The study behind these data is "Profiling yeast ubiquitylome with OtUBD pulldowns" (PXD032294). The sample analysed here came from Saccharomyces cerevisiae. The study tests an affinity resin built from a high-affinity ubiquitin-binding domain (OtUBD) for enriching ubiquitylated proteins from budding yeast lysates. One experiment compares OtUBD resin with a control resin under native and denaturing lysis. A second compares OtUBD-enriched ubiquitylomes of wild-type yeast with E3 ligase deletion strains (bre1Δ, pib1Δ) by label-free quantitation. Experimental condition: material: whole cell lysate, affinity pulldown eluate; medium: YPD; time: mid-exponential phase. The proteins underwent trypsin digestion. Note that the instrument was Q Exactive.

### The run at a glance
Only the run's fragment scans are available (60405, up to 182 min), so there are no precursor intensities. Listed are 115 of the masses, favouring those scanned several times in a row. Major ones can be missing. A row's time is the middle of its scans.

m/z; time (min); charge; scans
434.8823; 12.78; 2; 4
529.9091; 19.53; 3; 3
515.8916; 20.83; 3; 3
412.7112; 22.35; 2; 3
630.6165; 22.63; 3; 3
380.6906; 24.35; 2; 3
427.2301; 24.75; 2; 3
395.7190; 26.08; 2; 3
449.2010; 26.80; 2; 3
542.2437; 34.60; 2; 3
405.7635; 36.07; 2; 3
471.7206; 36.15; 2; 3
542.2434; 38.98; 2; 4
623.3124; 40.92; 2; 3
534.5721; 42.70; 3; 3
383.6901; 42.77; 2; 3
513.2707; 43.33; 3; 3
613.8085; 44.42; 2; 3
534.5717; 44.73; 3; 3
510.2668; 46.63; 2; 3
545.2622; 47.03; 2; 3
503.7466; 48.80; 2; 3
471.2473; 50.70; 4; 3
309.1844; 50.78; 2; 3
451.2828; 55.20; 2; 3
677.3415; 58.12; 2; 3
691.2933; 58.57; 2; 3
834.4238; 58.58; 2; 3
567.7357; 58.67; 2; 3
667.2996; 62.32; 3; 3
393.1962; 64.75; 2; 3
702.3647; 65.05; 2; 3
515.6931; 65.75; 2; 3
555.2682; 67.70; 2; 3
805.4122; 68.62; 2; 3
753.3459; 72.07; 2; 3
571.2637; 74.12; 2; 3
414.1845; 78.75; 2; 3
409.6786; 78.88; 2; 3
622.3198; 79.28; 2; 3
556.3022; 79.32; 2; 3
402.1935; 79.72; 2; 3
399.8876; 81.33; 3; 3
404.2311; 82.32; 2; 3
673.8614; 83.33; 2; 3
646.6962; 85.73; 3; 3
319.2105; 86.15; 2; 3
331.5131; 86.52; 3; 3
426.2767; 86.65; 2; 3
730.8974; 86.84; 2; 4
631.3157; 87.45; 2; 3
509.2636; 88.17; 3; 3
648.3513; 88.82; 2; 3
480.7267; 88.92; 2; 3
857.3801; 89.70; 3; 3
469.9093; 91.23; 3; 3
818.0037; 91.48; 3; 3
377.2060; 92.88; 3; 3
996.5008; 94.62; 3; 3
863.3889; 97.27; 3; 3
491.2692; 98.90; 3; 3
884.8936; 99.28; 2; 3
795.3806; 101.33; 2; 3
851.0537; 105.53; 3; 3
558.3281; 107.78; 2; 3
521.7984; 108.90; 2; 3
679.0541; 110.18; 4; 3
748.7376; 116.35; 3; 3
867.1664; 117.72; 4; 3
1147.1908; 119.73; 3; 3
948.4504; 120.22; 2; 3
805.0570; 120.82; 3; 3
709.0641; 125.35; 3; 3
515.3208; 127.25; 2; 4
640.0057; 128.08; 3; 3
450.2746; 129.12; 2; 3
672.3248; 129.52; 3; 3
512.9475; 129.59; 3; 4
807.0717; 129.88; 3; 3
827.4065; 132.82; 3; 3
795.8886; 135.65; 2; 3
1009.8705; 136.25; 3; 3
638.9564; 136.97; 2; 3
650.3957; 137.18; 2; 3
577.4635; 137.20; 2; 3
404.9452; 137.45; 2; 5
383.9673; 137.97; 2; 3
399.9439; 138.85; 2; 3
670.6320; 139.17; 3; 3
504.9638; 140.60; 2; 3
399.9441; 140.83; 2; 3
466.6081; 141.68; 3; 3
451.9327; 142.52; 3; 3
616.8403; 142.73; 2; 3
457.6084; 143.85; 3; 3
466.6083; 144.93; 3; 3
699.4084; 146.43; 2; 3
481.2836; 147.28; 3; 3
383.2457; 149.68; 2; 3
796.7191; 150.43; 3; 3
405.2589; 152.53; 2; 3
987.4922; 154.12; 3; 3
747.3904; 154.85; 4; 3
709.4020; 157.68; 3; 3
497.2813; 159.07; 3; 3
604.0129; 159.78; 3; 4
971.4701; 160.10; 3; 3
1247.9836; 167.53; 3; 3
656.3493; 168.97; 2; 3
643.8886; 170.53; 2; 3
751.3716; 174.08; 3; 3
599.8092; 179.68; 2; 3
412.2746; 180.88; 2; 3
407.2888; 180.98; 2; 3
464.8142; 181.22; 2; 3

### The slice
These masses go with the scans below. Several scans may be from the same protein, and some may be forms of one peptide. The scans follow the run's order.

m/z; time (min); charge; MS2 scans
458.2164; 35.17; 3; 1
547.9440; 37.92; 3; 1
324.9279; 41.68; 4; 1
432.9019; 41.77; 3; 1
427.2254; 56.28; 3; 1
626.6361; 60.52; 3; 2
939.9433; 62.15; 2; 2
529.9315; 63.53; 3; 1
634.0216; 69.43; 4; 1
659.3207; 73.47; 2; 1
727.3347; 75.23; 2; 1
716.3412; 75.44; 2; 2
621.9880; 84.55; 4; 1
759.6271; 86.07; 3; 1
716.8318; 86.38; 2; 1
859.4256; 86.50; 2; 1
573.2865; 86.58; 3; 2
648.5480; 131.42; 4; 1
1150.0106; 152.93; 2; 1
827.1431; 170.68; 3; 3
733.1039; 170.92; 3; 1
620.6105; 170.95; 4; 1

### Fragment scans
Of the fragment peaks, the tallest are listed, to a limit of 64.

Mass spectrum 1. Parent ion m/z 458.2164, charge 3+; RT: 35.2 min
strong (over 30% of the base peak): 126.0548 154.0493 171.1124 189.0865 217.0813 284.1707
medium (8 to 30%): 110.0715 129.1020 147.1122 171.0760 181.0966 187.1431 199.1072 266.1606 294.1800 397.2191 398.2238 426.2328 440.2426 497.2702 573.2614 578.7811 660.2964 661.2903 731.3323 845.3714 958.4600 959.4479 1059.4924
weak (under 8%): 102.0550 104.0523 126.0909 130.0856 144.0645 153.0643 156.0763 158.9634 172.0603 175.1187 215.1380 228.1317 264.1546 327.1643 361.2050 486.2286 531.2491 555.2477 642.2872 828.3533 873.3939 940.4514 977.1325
Fragment assignments: 102.0550 -> immonium E, 110.0715 -> immonium H, 129.1020 -> y1-H2O, 130.0856 -> y1-NH3, 147.1122 -> y1, 171.1124 -> PT-CO internal, 181.0966 -> PT-H2O internal, 187.1431 -> TL-CO internal, 189.0865 -> a2, 199.1072 -> PT internal, 215.1380 -> TL internal, 217.0813 -> b2, 228.1317 -> LN internal, 266.1606 -> y2-H2O, 284.1707 -> y2, 426.2328 -> PTLN internal, 486.2286 -> y4, 497.2702 -> PTLNA internal, 555.2477 -> y5-H2O, 573.2614 -> y5, 578.7811 -> y11²⁺, 642.2872 -> y6-H2O, 660.2964 -> y6, 731.3323 -> y7, 828.3533 -> y8-NH3, 845.3714 -> y8, 940.4514 -> y9-H2O, 958.4600 -> y9
Interpretation: SEPTLNASSSDHK
Probability: 0.99

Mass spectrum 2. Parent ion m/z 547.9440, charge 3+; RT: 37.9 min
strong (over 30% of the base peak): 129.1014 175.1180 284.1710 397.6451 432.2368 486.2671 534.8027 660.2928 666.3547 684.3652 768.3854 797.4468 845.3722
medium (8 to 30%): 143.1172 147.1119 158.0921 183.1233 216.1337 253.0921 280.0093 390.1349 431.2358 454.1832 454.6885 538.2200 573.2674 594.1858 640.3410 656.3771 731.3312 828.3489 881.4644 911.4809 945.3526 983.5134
Against scan 1, the neutral mass is about 269.18 Da heavier. Shared peaks include scan 1's y1, y2, y5, y6, y7 and y8. Moved by the same mass: scan 1's b2 to 486.2671 (b4 here).
Fragment assignments: 129.1014 -> y1-H2O, 147.1119 -> y1, 253.0921 -> DH internal, 284.1710 -> y2, 486.2671 -> b4, 573.2674 -> y5, 660.2928 -> y6, 666.3547 -> b6-H2O, 684.3652 -> b6, 731.3312 -> y7, 797.4468 -> b7, 828.3489 -> y8-NH3, 845.3722 -> y8, 911.4809 -> b8
Interpretation: IRSEPTLNASSSDHK
Probability: 0.99

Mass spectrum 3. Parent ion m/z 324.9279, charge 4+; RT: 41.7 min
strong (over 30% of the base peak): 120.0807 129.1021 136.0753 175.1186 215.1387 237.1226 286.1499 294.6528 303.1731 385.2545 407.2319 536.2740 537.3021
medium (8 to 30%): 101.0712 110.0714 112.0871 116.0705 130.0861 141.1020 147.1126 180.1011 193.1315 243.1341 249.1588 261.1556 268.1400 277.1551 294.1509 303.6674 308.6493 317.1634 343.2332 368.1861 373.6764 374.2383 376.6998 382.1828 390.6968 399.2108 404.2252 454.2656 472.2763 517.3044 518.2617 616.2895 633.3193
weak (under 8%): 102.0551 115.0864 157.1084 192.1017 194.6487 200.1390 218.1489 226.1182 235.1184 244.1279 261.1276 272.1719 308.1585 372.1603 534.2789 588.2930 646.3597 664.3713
Fragment assignments: 101.0712 -> a1, 110.0714 -> immonium H, 112.0871 -> immonium R-NH3, 120.0807 -> immonium F, 157.1084 -> y1-H2O, 175.1186 -> y1, 268.1400 -> b2-NH3, 286.1499 -> y2-NH3, 303.1731 -> y2, 308.1585 -> b5-H2O²⁺, 308.6493 -> b5-NH3²⁺, 317.1634 -> b5²⁺, 382.1828 -> b3-NH3, 390.6968 -> b6²⁺, 399.2108 -> b3, 404.2252 -> y3, 517.3044 -> y4, 616.2895 -> b5-NH3, 633.3193 -> b5, 646.3597 -> y5-H2O, 664.3713 -> y5
Interpretation: QRNPHFLTQR
Probability: 0.99

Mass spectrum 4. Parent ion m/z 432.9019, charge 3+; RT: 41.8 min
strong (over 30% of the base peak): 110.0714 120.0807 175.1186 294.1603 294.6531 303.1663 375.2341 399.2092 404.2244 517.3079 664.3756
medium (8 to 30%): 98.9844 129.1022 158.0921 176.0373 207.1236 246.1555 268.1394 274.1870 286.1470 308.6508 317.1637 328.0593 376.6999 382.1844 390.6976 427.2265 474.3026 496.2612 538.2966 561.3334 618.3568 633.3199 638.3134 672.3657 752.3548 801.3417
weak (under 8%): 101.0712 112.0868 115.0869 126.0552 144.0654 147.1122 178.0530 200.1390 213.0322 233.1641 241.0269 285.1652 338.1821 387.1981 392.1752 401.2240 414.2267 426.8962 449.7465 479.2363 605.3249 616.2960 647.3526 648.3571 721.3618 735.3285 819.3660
Same neutral mass as scan 3, in a different charge state and at about the same time. Shared peaks include that scan's b3, b5, b5²⁺, b6²⁺, y1, y3, y4 and y5.
Fragment assignments: 101.0712 -> a1, 110.0714 -> immonium H, 112.0868 -> immonium R-NH3, 120.0807 -> immonium F, 158.0921 -> y1-NH3, 175.1186 -> y1, 268.1394 -> b2-NH3, 285.1652 -> b2, 286.1470 -> y2-NH3, 308.6508 -> b5-NH3²⁺, 317.1637 -> b5²⁺, 338.1821 -> y8³⁺, 382.1844 -> b3-NH3, 387.1981 -> y3-NH3, 390.6976 -> b6²⁺, 399.2092 -> b3, 401.2240 -> y6²⁺, 404.2244 -> y3, 426.8962 -> p-H2O³⁺, 427.2265 -> p-NH3³⁺, 449.7465 -> y7²⁺, 479.2363 -> b4-NH3, 496.2612 -> b4, 517.3079 -> y4, 605.3249 -> a5, 616.2960 -> b5-NH3, 633.3199 -> b5, 647.3526 -> y5-NH3, 664.3756 -> y5
Interpretation: QRNPHFLTQR
Probability: 0.99

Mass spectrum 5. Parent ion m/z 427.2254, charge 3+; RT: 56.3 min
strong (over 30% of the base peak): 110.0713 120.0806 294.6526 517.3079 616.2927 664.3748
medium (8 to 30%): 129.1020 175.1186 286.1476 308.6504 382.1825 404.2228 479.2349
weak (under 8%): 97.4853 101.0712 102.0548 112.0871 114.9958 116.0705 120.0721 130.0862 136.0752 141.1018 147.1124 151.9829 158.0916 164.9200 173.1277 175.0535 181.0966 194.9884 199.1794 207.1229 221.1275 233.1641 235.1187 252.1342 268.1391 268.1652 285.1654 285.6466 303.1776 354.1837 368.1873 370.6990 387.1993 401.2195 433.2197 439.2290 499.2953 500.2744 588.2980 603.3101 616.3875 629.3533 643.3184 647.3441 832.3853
Relative to scan 3, this peptide measures about 17.03 Da lighter. Shared peaks include that scan's y1, y2, y3, y4 and y5. Moved by the same mass, divided by the ion's charge: scan 3's b3 to 382.1825, b5 to 616.2927, b5²⁺ to 308.6504.
Fragment assignments: 101.0712 -> immonium Q, 110.0713 -> immonium H, 112.0871 -> immonium R-NH3, 120.0806 -> immonium F, 158.0916 -> y1-NH3, 175.1186 -> y1, 207.1229 -> PH-CO internal, 235.1187 -> PH internal, 268.1391 -> b2, 285.1654 -> y2-H2O, 286.1476 -> y2-NH3, 303.1776 -> y2, 308.6504 -> b5²⁺, 354.1837 -> a3, 382.1825 -> b3, 387.1993 -> y3-NH3, 401.2195 -> y6²⁺, 404.2228 -> y3, 479.2349 -> b4, 499.2953 -> y4-H2O, 517.3079 -> y4, 588.2980 -> a5, 616.2927 -> b5, 647.3441 -> y5-NH3, 664.3748 -> y5
Interpretation: [Gln->pyro-Glu]-QRNPHFLTQR
Probability: 0.99

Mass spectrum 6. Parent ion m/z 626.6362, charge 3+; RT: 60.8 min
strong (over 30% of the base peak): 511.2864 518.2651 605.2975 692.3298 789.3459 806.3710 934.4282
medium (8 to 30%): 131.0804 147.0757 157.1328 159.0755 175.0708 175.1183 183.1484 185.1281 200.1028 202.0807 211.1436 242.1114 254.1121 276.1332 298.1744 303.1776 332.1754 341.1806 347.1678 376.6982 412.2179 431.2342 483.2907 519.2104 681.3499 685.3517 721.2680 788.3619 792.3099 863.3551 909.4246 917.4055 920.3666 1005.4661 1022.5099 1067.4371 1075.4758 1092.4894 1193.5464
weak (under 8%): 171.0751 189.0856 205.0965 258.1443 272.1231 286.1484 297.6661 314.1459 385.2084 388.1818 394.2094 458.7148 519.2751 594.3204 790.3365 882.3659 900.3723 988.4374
Fragment assignments: 131.0804 -> SA-CO internal, 147.0757 -> a2, 159.0755 -> SA internal, 171.0751 -> TS-H2O internal, 175.0708 -> b2, 175.1183 -> y1, 183.1484 -> PL-CO internal, 189.0856 -> TS internal, 200.1028 -> AQ internal, 202.0807 -> SN internal, 211.1436 -> PL internal, 254.1121 -> b3-H2O, 272.1231 -> b3, 286.1484 -> y2-NH3, 298.1744 -> SPL internal, 303.1776 -> y2, 314.1459 -> AQN internal, 385.2084 -> b4, 388.1818 -> TSAQ internal, 412.2179 -> PLSN internal, 431.2342 -> y3, 458.7148 -> y8-H2O²⁺, 511.2864 -> PLSNV internal, 518.2651 -> y4, 605.2975 -> y5, 685.3517 -> b7, 692.3298 -> y6, 788.3619 -> y7-H2O, 789.3459 -> y7-NH3, 806.3710 -> y7, 917.4055 -> y8-NH3, 934.4282 -> y8, 988.4374 -> y9-NH3, 1005.4661 -> y9, 1075.4758 -> y10-NH3, 1092.4894 -> y10, 1193.5464 -> y11
Interpretation: SSPLSNVTSAQNSSSQQR
Probability: 0.99

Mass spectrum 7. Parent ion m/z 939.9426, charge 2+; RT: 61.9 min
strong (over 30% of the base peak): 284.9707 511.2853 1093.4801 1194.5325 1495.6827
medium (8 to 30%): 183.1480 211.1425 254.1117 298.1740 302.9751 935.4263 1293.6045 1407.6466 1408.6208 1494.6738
Fragment assignments: 183.1480 -> PL-CO internal, 211.1425 -> PL internal, 254.1117 -> b3-H2O, 298.1740 -> SPL internal, 511.2853 -> PLSNV internal, 935.4263 -> y8, 1093.4801 -> y10, 1194.5325 -> y11, 1293.6045 -> y12, 1407.6466 -> y13, 1494.6738 -> y14
Interpretation: SSPLSNVTSAQN[Deamidated]SSSQQR
Probability: 0.50
Competing matches: SSPLSNVTSAQNSSSQ[Deamidated]QR (confidence 0.15); SSPLSNVTSAQNSSSQQ[Deamidated]R (confidence 0.15); SSPLSNVTSAQ[Deamidated]NSSSQQR (confidence 0.10)
Same sequence; the site is what is uncertain.

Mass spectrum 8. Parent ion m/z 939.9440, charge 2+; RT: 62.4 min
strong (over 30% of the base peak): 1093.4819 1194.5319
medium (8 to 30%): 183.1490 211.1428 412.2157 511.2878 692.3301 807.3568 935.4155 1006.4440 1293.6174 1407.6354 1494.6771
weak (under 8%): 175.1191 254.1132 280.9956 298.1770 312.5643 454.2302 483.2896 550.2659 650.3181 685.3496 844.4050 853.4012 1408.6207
Against scan 6, this peptide measures about 0.99 Da heavier. Recurring here: scan 6's b7, y1 and y6. Moved by the same mass: scan 6's y7 to 807.3568, y8 to 935.4155, y9 to 1006.4440, y10 to 1093.4819, y11 to 1194.5319.
Fragment assignments: 175.1191 -> y1, 183.1490 -> PL-CO internal, 211.1428 -> PL internal, 254.1132 -> b3-H2O, 298.1770 -> SPL internal, 412.2157 -> PLSN internal, 454.2302 -> b5-H2O, 511.2878 -> PLSNV internal, 685.3496 -> b7, 692.3301 -> y6, 807.3568 -> y7, 844.4050 -> y16-NH3²⁺, 935.4155 -> y8, 1006.4440 -> y9, 1093.4819 -> y10, 1194.5319 -> y11, 1407.6354 -> y13, 1494.6771 -> y14
Interpretation: SSPLSNVTSAQN[Deamidated]SSSQQR
Probability: 0.98

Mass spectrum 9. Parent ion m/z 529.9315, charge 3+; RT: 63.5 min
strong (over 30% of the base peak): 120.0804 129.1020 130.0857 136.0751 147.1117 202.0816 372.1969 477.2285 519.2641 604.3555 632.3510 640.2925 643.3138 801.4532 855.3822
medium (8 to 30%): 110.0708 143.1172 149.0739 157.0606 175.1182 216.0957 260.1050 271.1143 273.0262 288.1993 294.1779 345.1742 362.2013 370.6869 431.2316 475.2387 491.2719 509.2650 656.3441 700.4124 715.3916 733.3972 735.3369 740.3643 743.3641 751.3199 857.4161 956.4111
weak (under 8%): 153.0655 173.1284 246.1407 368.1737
Fragment assignments: 120.0804 -> immonium F, 129.1020 -> y1-H2O, 130.0857 -> y1-NH3, 136.0751 -> immonium Y, 147.1117 -> y1, 216.0957 -> NT internal, 345.1742 -> y3-NH3, 362.2013 -> y3, 372.1969 -> b3, 477.2285 -> y4, 491.2719 -> a4, 519.2641 -> b4, 604.3555 -> a5, 632.3510 -> b5, 640.2925 -> y5, 715.3916 -> b6-H2O, 733.3972 -> b6, 751.3199 -> y6-NH3, 855.3822 -> y7
Interpretation: RNTFLTSQYDQSK
Probability: 0.99

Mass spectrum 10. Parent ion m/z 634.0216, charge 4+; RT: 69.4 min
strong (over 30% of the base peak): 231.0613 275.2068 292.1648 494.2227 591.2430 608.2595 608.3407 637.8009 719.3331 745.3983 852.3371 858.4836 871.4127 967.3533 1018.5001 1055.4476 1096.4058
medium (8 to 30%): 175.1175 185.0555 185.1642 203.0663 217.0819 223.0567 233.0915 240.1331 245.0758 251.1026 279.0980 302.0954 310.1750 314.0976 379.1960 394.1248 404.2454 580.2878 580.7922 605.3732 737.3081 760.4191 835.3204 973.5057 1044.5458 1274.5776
Fragment assignments: 185.0555 -> SD-H2O internal, 203.0663 -> SD internal, 217.0819 -> ED-CO internal, 231.0613 -> DD internal, 233.0915 -> YS-H2O internal, 245.0758 -> ED internal, 251.1026 -> YS internal, 275.2068 -> y2, 279.0980 -> YD internal, 292.1648 -> b2, 302.0954 -> DDA internal, 379.1960 -> b3, 394.1248 -> YDD internal, 404.2454 -> y3, 494.2227 -> b4, 580.2878 -> y10²⁺, 580.7922 -> y10²⁺ M+1, 591.2430 -> b5-NH3, 608.2595 -> b5, 608.3407 -> y5, 637.8009 -> y11²⁺, 719.3331 -> y12²⁺, 737.3081 -> b6, 745.3983 -> y6, 835.3204 -> b7-NH3, 852.3371 -> b7, 858.4836 -> y7, 967.3533 -> b8, 973.5057 -> y8, 1044.5458 -> y9, 1096.4058 -> b9, 1274.5776 -> y11
Interpretation: KYSDNEDDEYDDADLHGFEKK
Probability: 0.99

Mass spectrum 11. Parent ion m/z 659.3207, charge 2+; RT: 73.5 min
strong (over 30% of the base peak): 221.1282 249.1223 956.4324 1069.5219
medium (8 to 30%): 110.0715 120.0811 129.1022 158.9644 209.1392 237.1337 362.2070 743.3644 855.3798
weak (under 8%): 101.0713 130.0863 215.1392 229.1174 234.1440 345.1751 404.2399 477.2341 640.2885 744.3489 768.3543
Against scan 9, this peptide measures about 270.15 Da lighter. Recurring here: scan 9's y4, y5 and y7. Shifted by that mass: scan 9's b4 to 249.1223 (b2 here), b5 to 362.2070 (b3 here).
Fragment assignments: 101.0713 -> immonium Q, 120.0811 -> immonium F, 129.1022 -> y1-H2O, 130.0863 -> y1-NH3, 215.1392 -> LT internal, 221.1282 -> a2, 234.1440 -> y2, 249.1223 -> b2, 345.1751 -> y3-NH3, 362.2070 -> b3, 477.2341 -> y4, 640.2885 -> y5, 768.3543 -> y6, 855.3798 -> y7, 956.4324 -> b8, 1069.5219 -> y9
Interpretation: TFLTSQYDQSK
Probability: 0.99

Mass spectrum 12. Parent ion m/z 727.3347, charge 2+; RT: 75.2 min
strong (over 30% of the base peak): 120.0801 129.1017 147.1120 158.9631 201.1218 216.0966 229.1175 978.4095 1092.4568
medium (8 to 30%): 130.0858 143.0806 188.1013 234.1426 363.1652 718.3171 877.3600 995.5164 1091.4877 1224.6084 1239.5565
Fragment assignments: 120.0801 -> immonium F, 129.1017 -> y1-H2O, 130.0858 -> y1-NH3, 147.1120 -> y1, 188.1013 -> a2, 216.0966 -> b2, 234.1426 -> y2, 363.1652 -> b3, 718.3171 -> p-H2O²⁺, 877.3600 -> y7, 978.4095 -> y8, 1091.4877 -> y9, 1092.4568 -> b9
Interpretation: NTFLTSQYDQSK with a sodium ion in place of a proton (+21.982 Da); the site is not settled
Probability: 0.90

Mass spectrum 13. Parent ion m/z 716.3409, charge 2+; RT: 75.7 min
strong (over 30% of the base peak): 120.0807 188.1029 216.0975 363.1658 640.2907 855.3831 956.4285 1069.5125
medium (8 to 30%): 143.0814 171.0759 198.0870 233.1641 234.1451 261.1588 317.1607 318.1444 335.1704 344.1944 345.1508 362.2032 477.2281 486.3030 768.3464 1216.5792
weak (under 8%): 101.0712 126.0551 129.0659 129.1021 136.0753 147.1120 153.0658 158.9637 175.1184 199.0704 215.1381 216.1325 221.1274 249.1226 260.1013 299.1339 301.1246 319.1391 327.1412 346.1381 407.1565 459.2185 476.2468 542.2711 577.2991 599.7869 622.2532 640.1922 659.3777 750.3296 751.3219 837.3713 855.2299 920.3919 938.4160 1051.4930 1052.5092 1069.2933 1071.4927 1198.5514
Compared with scan 12, this peptide measures about 21.99 Da lighter. Shared peaks include scan 12's b2, b3, y1 and y2. Shifted by that mass: that scan's y7 to 855.3831, y8 to 956.4285, y9 to 1069.5125.
Fragment assignments: 101.0712 -> immonium Q, 120.0807 -> immonium F, 129.1021 -> y1-H2O, 136.0753 -> immonium Y, 147.1120 -> y1, 188.1029 -> a2, 198.0870 -> b2-H2O, 199.0704 -> b2-NH3, 215.1381 -> LT internal, 216.0975 -> b2, 216.1325 -> y2-H2O, 221.1274 -> TF-CO internal, 233.1641 -> FL-CO internal, 234.1451 -> y2, 249.1226 -> TF internal, 261.1588 -> FL internal, 335.1704 -> a3, 344.1944 -> y3-H2O, 345.1508 -> b3-H2O, 346.1381 -> b3-NH3, 362.2032 -> y3, 363.1658 -> b3, 407.1565 -> QYD internal, 459.2185 -> b4-NH3, 476.2468 -> b4, 477.2281 -> y4, 577.2991 -> b5, 599.7869 -> y10-H2O²⁺, 640.2907 -> y5, 750.3296 -> y6-H2O, 751.3219 -> y6-NH3, 768.3464 -> y6, 837.3713 -> y7-H2O, 855.3831 -> y7, 938.4160 -> b8-NH3, 956.4285 -> y8, 1051.4930 -> y9-H2O, 1069.5125 -> y9, 1216.5792 -> y10
Interpretation: NTFLTSQYDQSK
Probability: 0.99

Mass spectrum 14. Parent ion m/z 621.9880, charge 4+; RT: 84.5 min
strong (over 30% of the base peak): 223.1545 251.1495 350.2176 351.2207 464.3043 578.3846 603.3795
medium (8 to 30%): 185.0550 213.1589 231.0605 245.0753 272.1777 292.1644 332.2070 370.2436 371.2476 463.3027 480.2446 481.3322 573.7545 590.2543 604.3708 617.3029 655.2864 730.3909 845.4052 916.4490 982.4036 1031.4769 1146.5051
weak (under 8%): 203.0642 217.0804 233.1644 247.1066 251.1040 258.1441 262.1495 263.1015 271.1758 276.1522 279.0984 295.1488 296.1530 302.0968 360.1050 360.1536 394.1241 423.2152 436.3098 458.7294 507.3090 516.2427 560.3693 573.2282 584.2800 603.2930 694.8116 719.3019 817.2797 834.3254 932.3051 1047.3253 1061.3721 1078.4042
Fragment assignments: 258.1441 -> y2-H2O, 276.1522 -> y2, 292.1644 -> b2, 302.0968 -> DDA internal, 360.1050 -> EDD internal, 360.1536 -> b6-H3PO4²⁺, 394.1241 -> YDD internal, 423.2152 -> y7²⁺, 458.7294 -> y8²⁺, 480.2446 -> y4, 516.2427 -> y9²⁺, 573.7545 -> y10²⁺, 590.2543 -> b5-H3PO4, 617.3029 -> y5, 655.2864 -> y11²⁺, 719.3019 -> b6-H3PO4, 730.3909 -> y6, 817.2797 -> b6, 834.3254 -> b7-H3PO4, 845.4052 -> y7, 916.4490 -> y8, 932.3051 -> b7, 1031.4769 -> y9, 1047.3253 -> b8, 1078.4042 -> b9-H3PO4, 1146.5051 -> y10
Interpretation: KYS[Phospho]DNEDDEYDDADLHGFEK
Probability: 0.95

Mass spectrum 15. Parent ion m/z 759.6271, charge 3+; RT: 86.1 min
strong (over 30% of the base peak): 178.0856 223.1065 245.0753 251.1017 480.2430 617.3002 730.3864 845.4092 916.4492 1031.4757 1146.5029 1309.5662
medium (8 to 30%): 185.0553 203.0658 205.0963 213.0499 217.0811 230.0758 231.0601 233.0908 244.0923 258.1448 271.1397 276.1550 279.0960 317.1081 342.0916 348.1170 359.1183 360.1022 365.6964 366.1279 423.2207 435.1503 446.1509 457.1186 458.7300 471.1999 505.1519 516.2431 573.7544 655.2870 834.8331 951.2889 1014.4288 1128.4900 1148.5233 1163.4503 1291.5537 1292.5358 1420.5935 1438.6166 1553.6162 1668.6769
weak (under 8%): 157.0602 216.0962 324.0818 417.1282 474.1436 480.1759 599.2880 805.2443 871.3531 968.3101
Compared with scan 14, the neutral mass is about 208.06 Da lighter. Recurring here: that scan's y7, y8, y8²⁺, y9, y9²⁺, y10, y10²⁺ and y11²⁺.
Fragment assignments: 185.0553 -> SD-H2O internal, 203.0658 -> SD internal, 205.0963 -> GF internal, 216.0962 -> NE-CO internal, 217.0811 -> ED-CO internal, 223.1065 -> a2, 230.0758 -> DN internal, 231.0601 -> DD internal, 233.0908 -> b2-H2O, 244.0923 -> NE internal, 245.0753 -> ED internal, 251.1017 -> b2, 258.1448 -> y2-H2O, 276.1550 -> y2, 279.0960 -> YD internal, 317.1081 -> SDN internal, 342.0916 -> EDD-H2O internal, 348.1170 -> b3-H2O, 359.1183 -> DNE internal, 360.1022 -> EDD internal, 365.6964 -> y6²⁺, 366.1279 -> b3, 423.2207 -> y3, 446.1509 -> SDNE internal, 458.7300 -> y8²⁺, 471.1999 -> HGFE internal, 474.1436 -> DNED internal, 480.1759 -> b4, 480.2430 -> y4, 516.2431 -> y9²⁺, 573.7544 -> y10²⁺, 599.2880 -> y5-H2O, 617.3002 -> y5, 655.2870 -> y11²⁺, 730.3864 -> y6, 834.8331 -> y14²⁺, 845.4092 -> y7, 916.4492 -> y8, 951.2889 -> b8-NH3, 968.3101 -> b8, 1031.4757 -> y9, 1128.4900 -> y10-H2O, 1146.5029 -> y10, 1291.5537 -> y11-H2O, 1292.5358 -> y11-NH3, 1309.5662 -> y11, 1420.5935 -> y12-H2O, 1438.6166 -> y12
Interpretation: YSDNEDDEYDDADLHGFEK
Probability: 0.99

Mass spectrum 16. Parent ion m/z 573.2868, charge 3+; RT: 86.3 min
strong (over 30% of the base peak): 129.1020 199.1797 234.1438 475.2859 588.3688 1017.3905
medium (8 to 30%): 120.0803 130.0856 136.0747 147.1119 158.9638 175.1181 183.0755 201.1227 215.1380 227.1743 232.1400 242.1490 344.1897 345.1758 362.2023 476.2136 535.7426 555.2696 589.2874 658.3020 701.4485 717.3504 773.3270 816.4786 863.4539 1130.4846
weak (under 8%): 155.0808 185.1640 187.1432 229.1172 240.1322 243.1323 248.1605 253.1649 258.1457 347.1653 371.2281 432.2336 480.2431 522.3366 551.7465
Fragment assignments: 129.1020 -> y1-H2O, 130.0856 -> y1-NH3, 147.1119 -> y1, 199.1797 -> LL-CO internal, 201.1227 -> DL-CO internal, 215.1380 -> EL-CO internal, 227.1743 -> LL internal, 229.1172 -> DL internal, 234.1438 -> y2, 240.1322 -> b2-H2O, 242.1490 -> IQ internal, 243.1323 -> EL internal, 258.1457 -> b2, 344.1897 -> y3-H2O, 345.1758 -> y3-NH3, 362.2023 -> y3, 371.2281 -> b3, 475.2859 -> y4, 588.3688 -> y5, 658.3020 -> b6, 701.4485 -> y6, 773.3270 -> b7, 816.4786 -> y7, 1017.3905 -> b9, 1130.4846 -> b10
Interpretation: KELGDDDEDLLIQSK
Probability: 0.99

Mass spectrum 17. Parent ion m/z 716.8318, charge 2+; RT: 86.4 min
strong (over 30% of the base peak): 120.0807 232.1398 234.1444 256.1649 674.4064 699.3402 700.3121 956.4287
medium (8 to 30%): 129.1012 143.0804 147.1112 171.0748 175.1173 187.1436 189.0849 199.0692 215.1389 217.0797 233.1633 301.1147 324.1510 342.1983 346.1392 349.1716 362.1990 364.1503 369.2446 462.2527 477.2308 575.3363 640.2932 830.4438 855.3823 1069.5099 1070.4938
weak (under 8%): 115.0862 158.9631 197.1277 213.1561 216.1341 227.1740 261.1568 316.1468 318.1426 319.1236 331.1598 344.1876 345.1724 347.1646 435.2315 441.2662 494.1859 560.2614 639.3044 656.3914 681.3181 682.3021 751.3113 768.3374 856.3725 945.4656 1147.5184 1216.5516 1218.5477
Against scan 13, the neutral mass is about 0.98 Da heavier. Shared peaks include scan 13's y1, y2, y3, y5, y6, y7 and y9. Moved by the same mass: that scan's b2 to 217.0797, b3 to 364.1503, b4 to 477.2308.
Fragment assignments: 120.0807 -> immonium F, 129.1012 -> y1-H2O, 147.1112 -> y1, 189.0849 -> a2, 199.0692 -> b2-H2O, 216.1341 -> y2-H2O, 217.0797 -> b2, 234.1444 -> y2, 344.1876 -> y3-H2O, 345.1724 -> y3-NH3, 346.1392 -> b3-H2O, 362.1990 -> y3, 364.1503 -> b3, 477.2308 -> b4, 494.1859 -> SQYD internal, 560.2614 -> b5-H2O, 640.2932 -> y5, 751.3113 -> y6-NH3, 768.3374 -> y6, 855.3823 -> y7, 956.4287 -> b8, 1069.5099 -> y9, 1216.5516 -> y10
Interpretation: N[Deamidated]TFLTSQYDQSK
Probability: 0.99

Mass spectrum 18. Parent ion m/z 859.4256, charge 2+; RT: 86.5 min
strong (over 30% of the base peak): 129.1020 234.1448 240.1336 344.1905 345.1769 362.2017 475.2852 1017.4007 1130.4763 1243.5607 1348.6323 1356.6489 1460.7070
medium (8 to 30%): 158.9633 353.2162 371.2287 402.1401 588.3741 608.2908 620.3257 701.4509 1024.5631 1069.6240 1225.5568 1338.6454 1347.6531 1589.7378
Same neutral mass as scan 16, in a different charge state and at about the same time. Shared peaks include that scan's b3, b9, b10, y2, y3, y4, y5 and y6.
Fragment assignments: 129.1020 -> y1-H2O, 234.1448 -> y2, 240.1336 -> b2-H2O, 344.1905 -> y3-H2O, 345.1769 -> y3-NH3, 353.2162 -> b3-H2O, 362.2017 -> y3, 371.2287 -> b3, 475.2852 -> y4, 588.3741 -> y5, 701.4509 -> y6, 1017.4007 -> b9, 1130.4763 -> b10, 1225.5568 -> b11-H2O, 1243.5607 -> b11, 1338.6454 -> b12-H2O, 1356.6489 -> b12, 1460.7070 -> y13, 1589.7378 -> y14
Interpretation: KELGDDDEDLLIQSK
Probability: 0.99

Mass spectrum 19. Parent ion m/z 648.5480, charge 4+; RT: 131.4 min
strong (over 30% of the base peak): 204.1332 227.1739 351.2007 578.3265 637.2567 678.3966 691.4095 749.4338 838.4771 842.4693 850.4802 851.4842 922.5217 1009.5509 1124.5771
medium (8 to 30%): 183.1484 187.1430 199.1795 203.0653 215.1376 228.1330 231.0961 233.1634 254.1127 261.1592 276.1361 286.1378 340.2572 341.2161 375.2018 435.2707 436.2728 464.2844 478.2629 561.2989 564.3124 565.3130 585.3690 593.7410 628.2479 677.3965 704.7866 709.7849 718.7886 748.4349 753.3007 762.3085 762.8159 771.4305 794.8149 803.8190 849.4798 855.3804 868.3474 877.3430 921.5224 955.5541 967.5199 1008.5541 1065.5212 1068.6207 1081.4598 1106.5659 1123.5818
Fragment assignments: 204.1332 -> y2, 276.1361 -> b2, 341.2161 -> INL internal, 351.2007 -> y3, 375.2018 -> FIN internal, 464.2844 -> y4, 561.2989 -> y5-NH3, 578.3265 -> y5, 593.7410 -> b10²⁺, 628.2479 -> b11-H2O²⁺, 637.2567 -> b11²⁺, 691.4095 -> y6, 709.7849 -> b12-H2O²⁺, 718.7886 -> b12²⁺, 753.3007 -> b13-H2O²⁺, 762.3085 -> b13²⁺, 762.8159 -> b13²⁺ M+1, 803.8190 -> b14-H2O²⁺, 838.4771 -> y7, 877.3430 -> b15²⁺, 967.5199 -> y8
Interpretation: M[Oxidation]KQEQSHEGDSYSTEFINLFGK
Probability: 0.99

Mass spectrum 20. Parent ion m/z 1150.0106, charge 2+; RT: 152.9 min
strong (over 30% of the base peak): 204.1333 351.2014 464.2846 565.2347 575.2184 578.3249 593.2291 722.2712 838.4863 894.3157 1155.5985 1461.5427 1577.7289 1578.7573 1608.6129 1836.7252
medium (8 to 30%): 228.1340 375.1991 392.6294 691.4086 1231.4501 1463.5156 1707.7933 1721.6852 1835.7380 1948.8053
Relative to scan 19, this peptide measures about 292.16 Da lighter. Recurring here: that scan's y2, y3, y4, y5, y6 and y7.
Fragment assignments: 204.1333 -> y2, 228.1340 -> IN internal, 351.2014 -> y3, 375.1991 -> FIN internal, 464.2846 -> y4, 565.2347 -> a5, 575.2184 -> b5-H2O, 578.3249 -> y5, 593.2291 -> b5, 691.4086 -> y6, 722.2712 -> b6, 838.4863 -> y7, 894.3157 -> b8, 1155.5985 -> y10, 1231.4501 -> b11, 1461.5427 -> b13, 1577.7289 -> y14, 1608.6129 -> b14, 1721.6852 -> b15, 1835.7380 -> b16, 1948.8053 -> b17
Interpretation: [Gln->pyro-Glu]-QEQSHEGDSYSTEFINLFGK
Probability: 0.99

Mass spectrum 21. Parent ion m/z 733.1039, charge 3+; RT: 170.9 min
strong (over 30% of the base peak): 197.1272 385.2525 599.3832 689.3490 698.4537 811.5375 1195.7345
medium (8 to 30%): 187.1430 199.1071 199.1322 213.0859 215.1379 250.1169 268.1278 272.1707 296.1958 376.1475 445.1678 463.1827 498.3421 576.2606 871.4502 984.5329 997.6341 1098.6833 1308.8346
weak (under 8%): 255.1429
Fragment assignments: 187.1430 -> a2, 197.1272 -> b2-H2O, 199.1071 -> PT internal, 213.0859 -> PD internal, 215.1379 -> b2, 255.1429 -> y2-NH3, 272.1707 -> y2, 296.1958 -> b3-H2O, 376.1475 -> PDY internal, 385.2525 -> y3, 463.1827 -> PDYS internal, 498.3421 -> y4, 576.2606 -> PDYSI internal, 599.3832 -> y5, 689.3490 -> b6, 698.4537 -> y6, 811.5375 -> y7, 871.4502 -> b8-H2O, 984.5329 -> b9-H2O, 997.6341 -> y9, 1098.6833 -> y10, 1195.7345 -> y11
Interpretation: ITVPDYSIIPTSVLVTLLPR
Probability: 0.90

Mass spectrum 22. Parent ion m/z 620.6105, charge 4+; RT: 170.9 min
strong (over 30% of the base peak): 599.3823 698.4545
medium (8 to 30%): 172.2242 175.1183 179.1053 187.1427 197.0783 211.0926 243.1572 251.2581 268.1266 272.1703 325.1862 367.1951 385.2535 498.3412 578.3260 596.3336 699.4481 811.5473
Against scan 21, this peptide measures about 282.12 Da heavier. Shared peaks include that scan's y2, y3, y4, y5, y6 and y7.
Fragment assignments: 175.1183 -> y1, 272.1703 -> y2, 325.1862 -> PNI internal, 385.2535 -> y3, 498.3412 -> y4, 578.3260 -> b6-H2O, 596.3336 -> b6, 599.3823 -> y5, 698.4545 -> y6, 811.5473 -> y7
Interpretation: APNITVPDYSIIPTSVLVTLLPR
Probability: 0.90

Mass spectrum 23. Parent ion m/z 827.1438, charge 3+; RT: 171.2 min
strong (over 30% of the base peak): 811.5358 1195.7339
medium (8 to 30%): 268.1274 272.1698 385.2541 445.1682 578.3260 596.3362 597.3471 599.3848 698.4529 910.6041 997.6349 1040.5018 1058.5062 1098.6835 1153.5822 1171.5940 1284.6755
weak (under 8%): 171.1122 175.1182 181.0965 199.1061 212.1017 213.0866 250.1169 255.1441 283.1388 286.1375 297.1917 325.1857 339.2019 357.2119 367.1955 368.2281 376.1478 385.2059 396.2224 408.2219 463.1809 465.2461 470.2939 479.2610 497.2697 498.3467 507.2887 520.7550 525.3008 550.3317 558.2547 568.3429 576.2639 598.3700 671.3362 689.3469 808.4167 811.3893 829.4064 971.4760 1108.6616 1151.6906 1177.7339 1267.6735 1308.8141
Same neutral mass as scan 22, at another charge and at about the same time. Shared peaks include that scan's b6, y1, y2, y3, y5, y6 and y7.
Fragment assignments: 171.1122 -> PT-CO internal, 175.1182 -> y1, 181.0965 -> PT-H2O internal, 199.1061 -> PT internal, 212.1017 -> PN internal, 213.0866 -> PD internal, 255.1441 -> a3, 268.1274 -> PTS-H2O internal, 272.1698 -> y2, 283.1388 -> b3, 286.1375 -> PTS internal, 325.1857 -> PNI internal, 368.2281 -> y3-NH3, 376.1478 -> PDY internal, 385.2059 -> PTSV internal, 385.2541 -> y3, 396.2224 -> b4, 463.1809 -> PDYS internal, 479.2610 -> b5-H2O, 497.2697 -> b5, 525.3008 -> PNITV internal, 568.3429 -> a6, 576.2639 -> PDYSI internal, 578.3260 -> b6-H2O, 596.3362 -> b6, 598.3700 -> y11²⁺, 599.3848 -> y5, 689.3469 -> PDYSII internal, 698.4529 -> y6, 808.4167 -> b8, 811.5358 -> y7, 910.6041 -> y8, 971.4760 -> b9, 997.6349 -> y9, 1040.5018 -> b10-H2O, 1058.5062 -> b10, 1098.6835 -> y10, 1153.5822 -> b11-H2O, 1171.5940 -> b11, 1177.7339 -> y11-H2O, 1195.7339 -> y11, 1284.6755 -> b12, 1308.8141 -> y12
Interpretation: APNITVPDYSIIPTSVLVTLLPR
Probability: 0.99

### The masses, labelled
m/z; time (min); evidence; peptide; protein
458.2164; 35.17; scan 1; SEPTLNASSSDHK; MET4
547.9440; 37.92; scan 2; IRSEPTLNASSSDHK; MET4
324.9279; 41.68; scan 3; QRNPHFLTQR; MET4
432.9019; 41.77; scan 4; QRNPHFLTQR; MET4
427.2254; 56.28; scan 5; [Gln->pyro-Glu]-QRNPHFLTQR; MET4
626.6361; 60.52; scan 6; SSPLSNVTSAQNSSSQQR; MET4
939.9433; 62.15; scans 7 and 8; SSPLSNVTSAQN[Deamidated]SSSQQR; MET4
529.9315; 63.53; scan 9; RNTFLTSQYDQSK; MET4
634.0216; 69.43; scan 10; KYSDNEDDEYDDADLHGFEKK; MET4
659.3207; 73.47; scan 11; TFLTSQYDQSK; MET4
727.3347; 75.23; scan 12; NTFLTSQYDQSK with a sodium ion in place of a proton (+21.982 Da) (unlocalised); MET4
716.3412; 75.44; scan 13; NTFLTSQYDQSK; MET4
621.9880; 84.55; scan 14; KYS[Phospho]DNEDDEYDDADLHGFEK; MET4
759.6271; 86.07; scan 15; YSDNEDDEYDDADLHGFEK; MET4
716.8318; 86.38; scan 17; N[Deamidated]TFLTSQYDQSK; MET4
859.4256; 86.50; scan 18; KELGDDDEDLLIQSK; MET4
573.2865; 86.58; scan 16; KELGDDDEDLLIQSK; MET4
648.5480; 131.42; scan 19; M[Oxidation]KQEQSHEGDSYSTEFINLFGK; MET4
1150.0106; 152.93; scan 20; [Gln->pyro-Glu]-QEQSHEGDSYSTEFINLFGK; MET4
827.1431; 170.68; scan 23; APNITVPDYSIIPTSVLVTLLPR; MET4
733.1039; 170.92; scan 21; ITVPDYSIIPTSVLVTLLPR; MET4
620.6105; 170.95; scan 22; APNITVPDYSIIPTSVLVTLLPR; MET4

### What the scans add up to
- Scans 1, 2, 3, 4, 5, 6, 7, 8, 9, 10, 11, 12, 13, 14, 15, 16, 17, 18, 19, 20, 21, 22 and 23: 15 peptides of Transcriptional activator of sulfur metabolism MET4 (MET4, P32389). These scans cover residues 1-22, 194-216, 306-323, 342-364, 526-540, 562-582 and 587-601 of its 672 residues.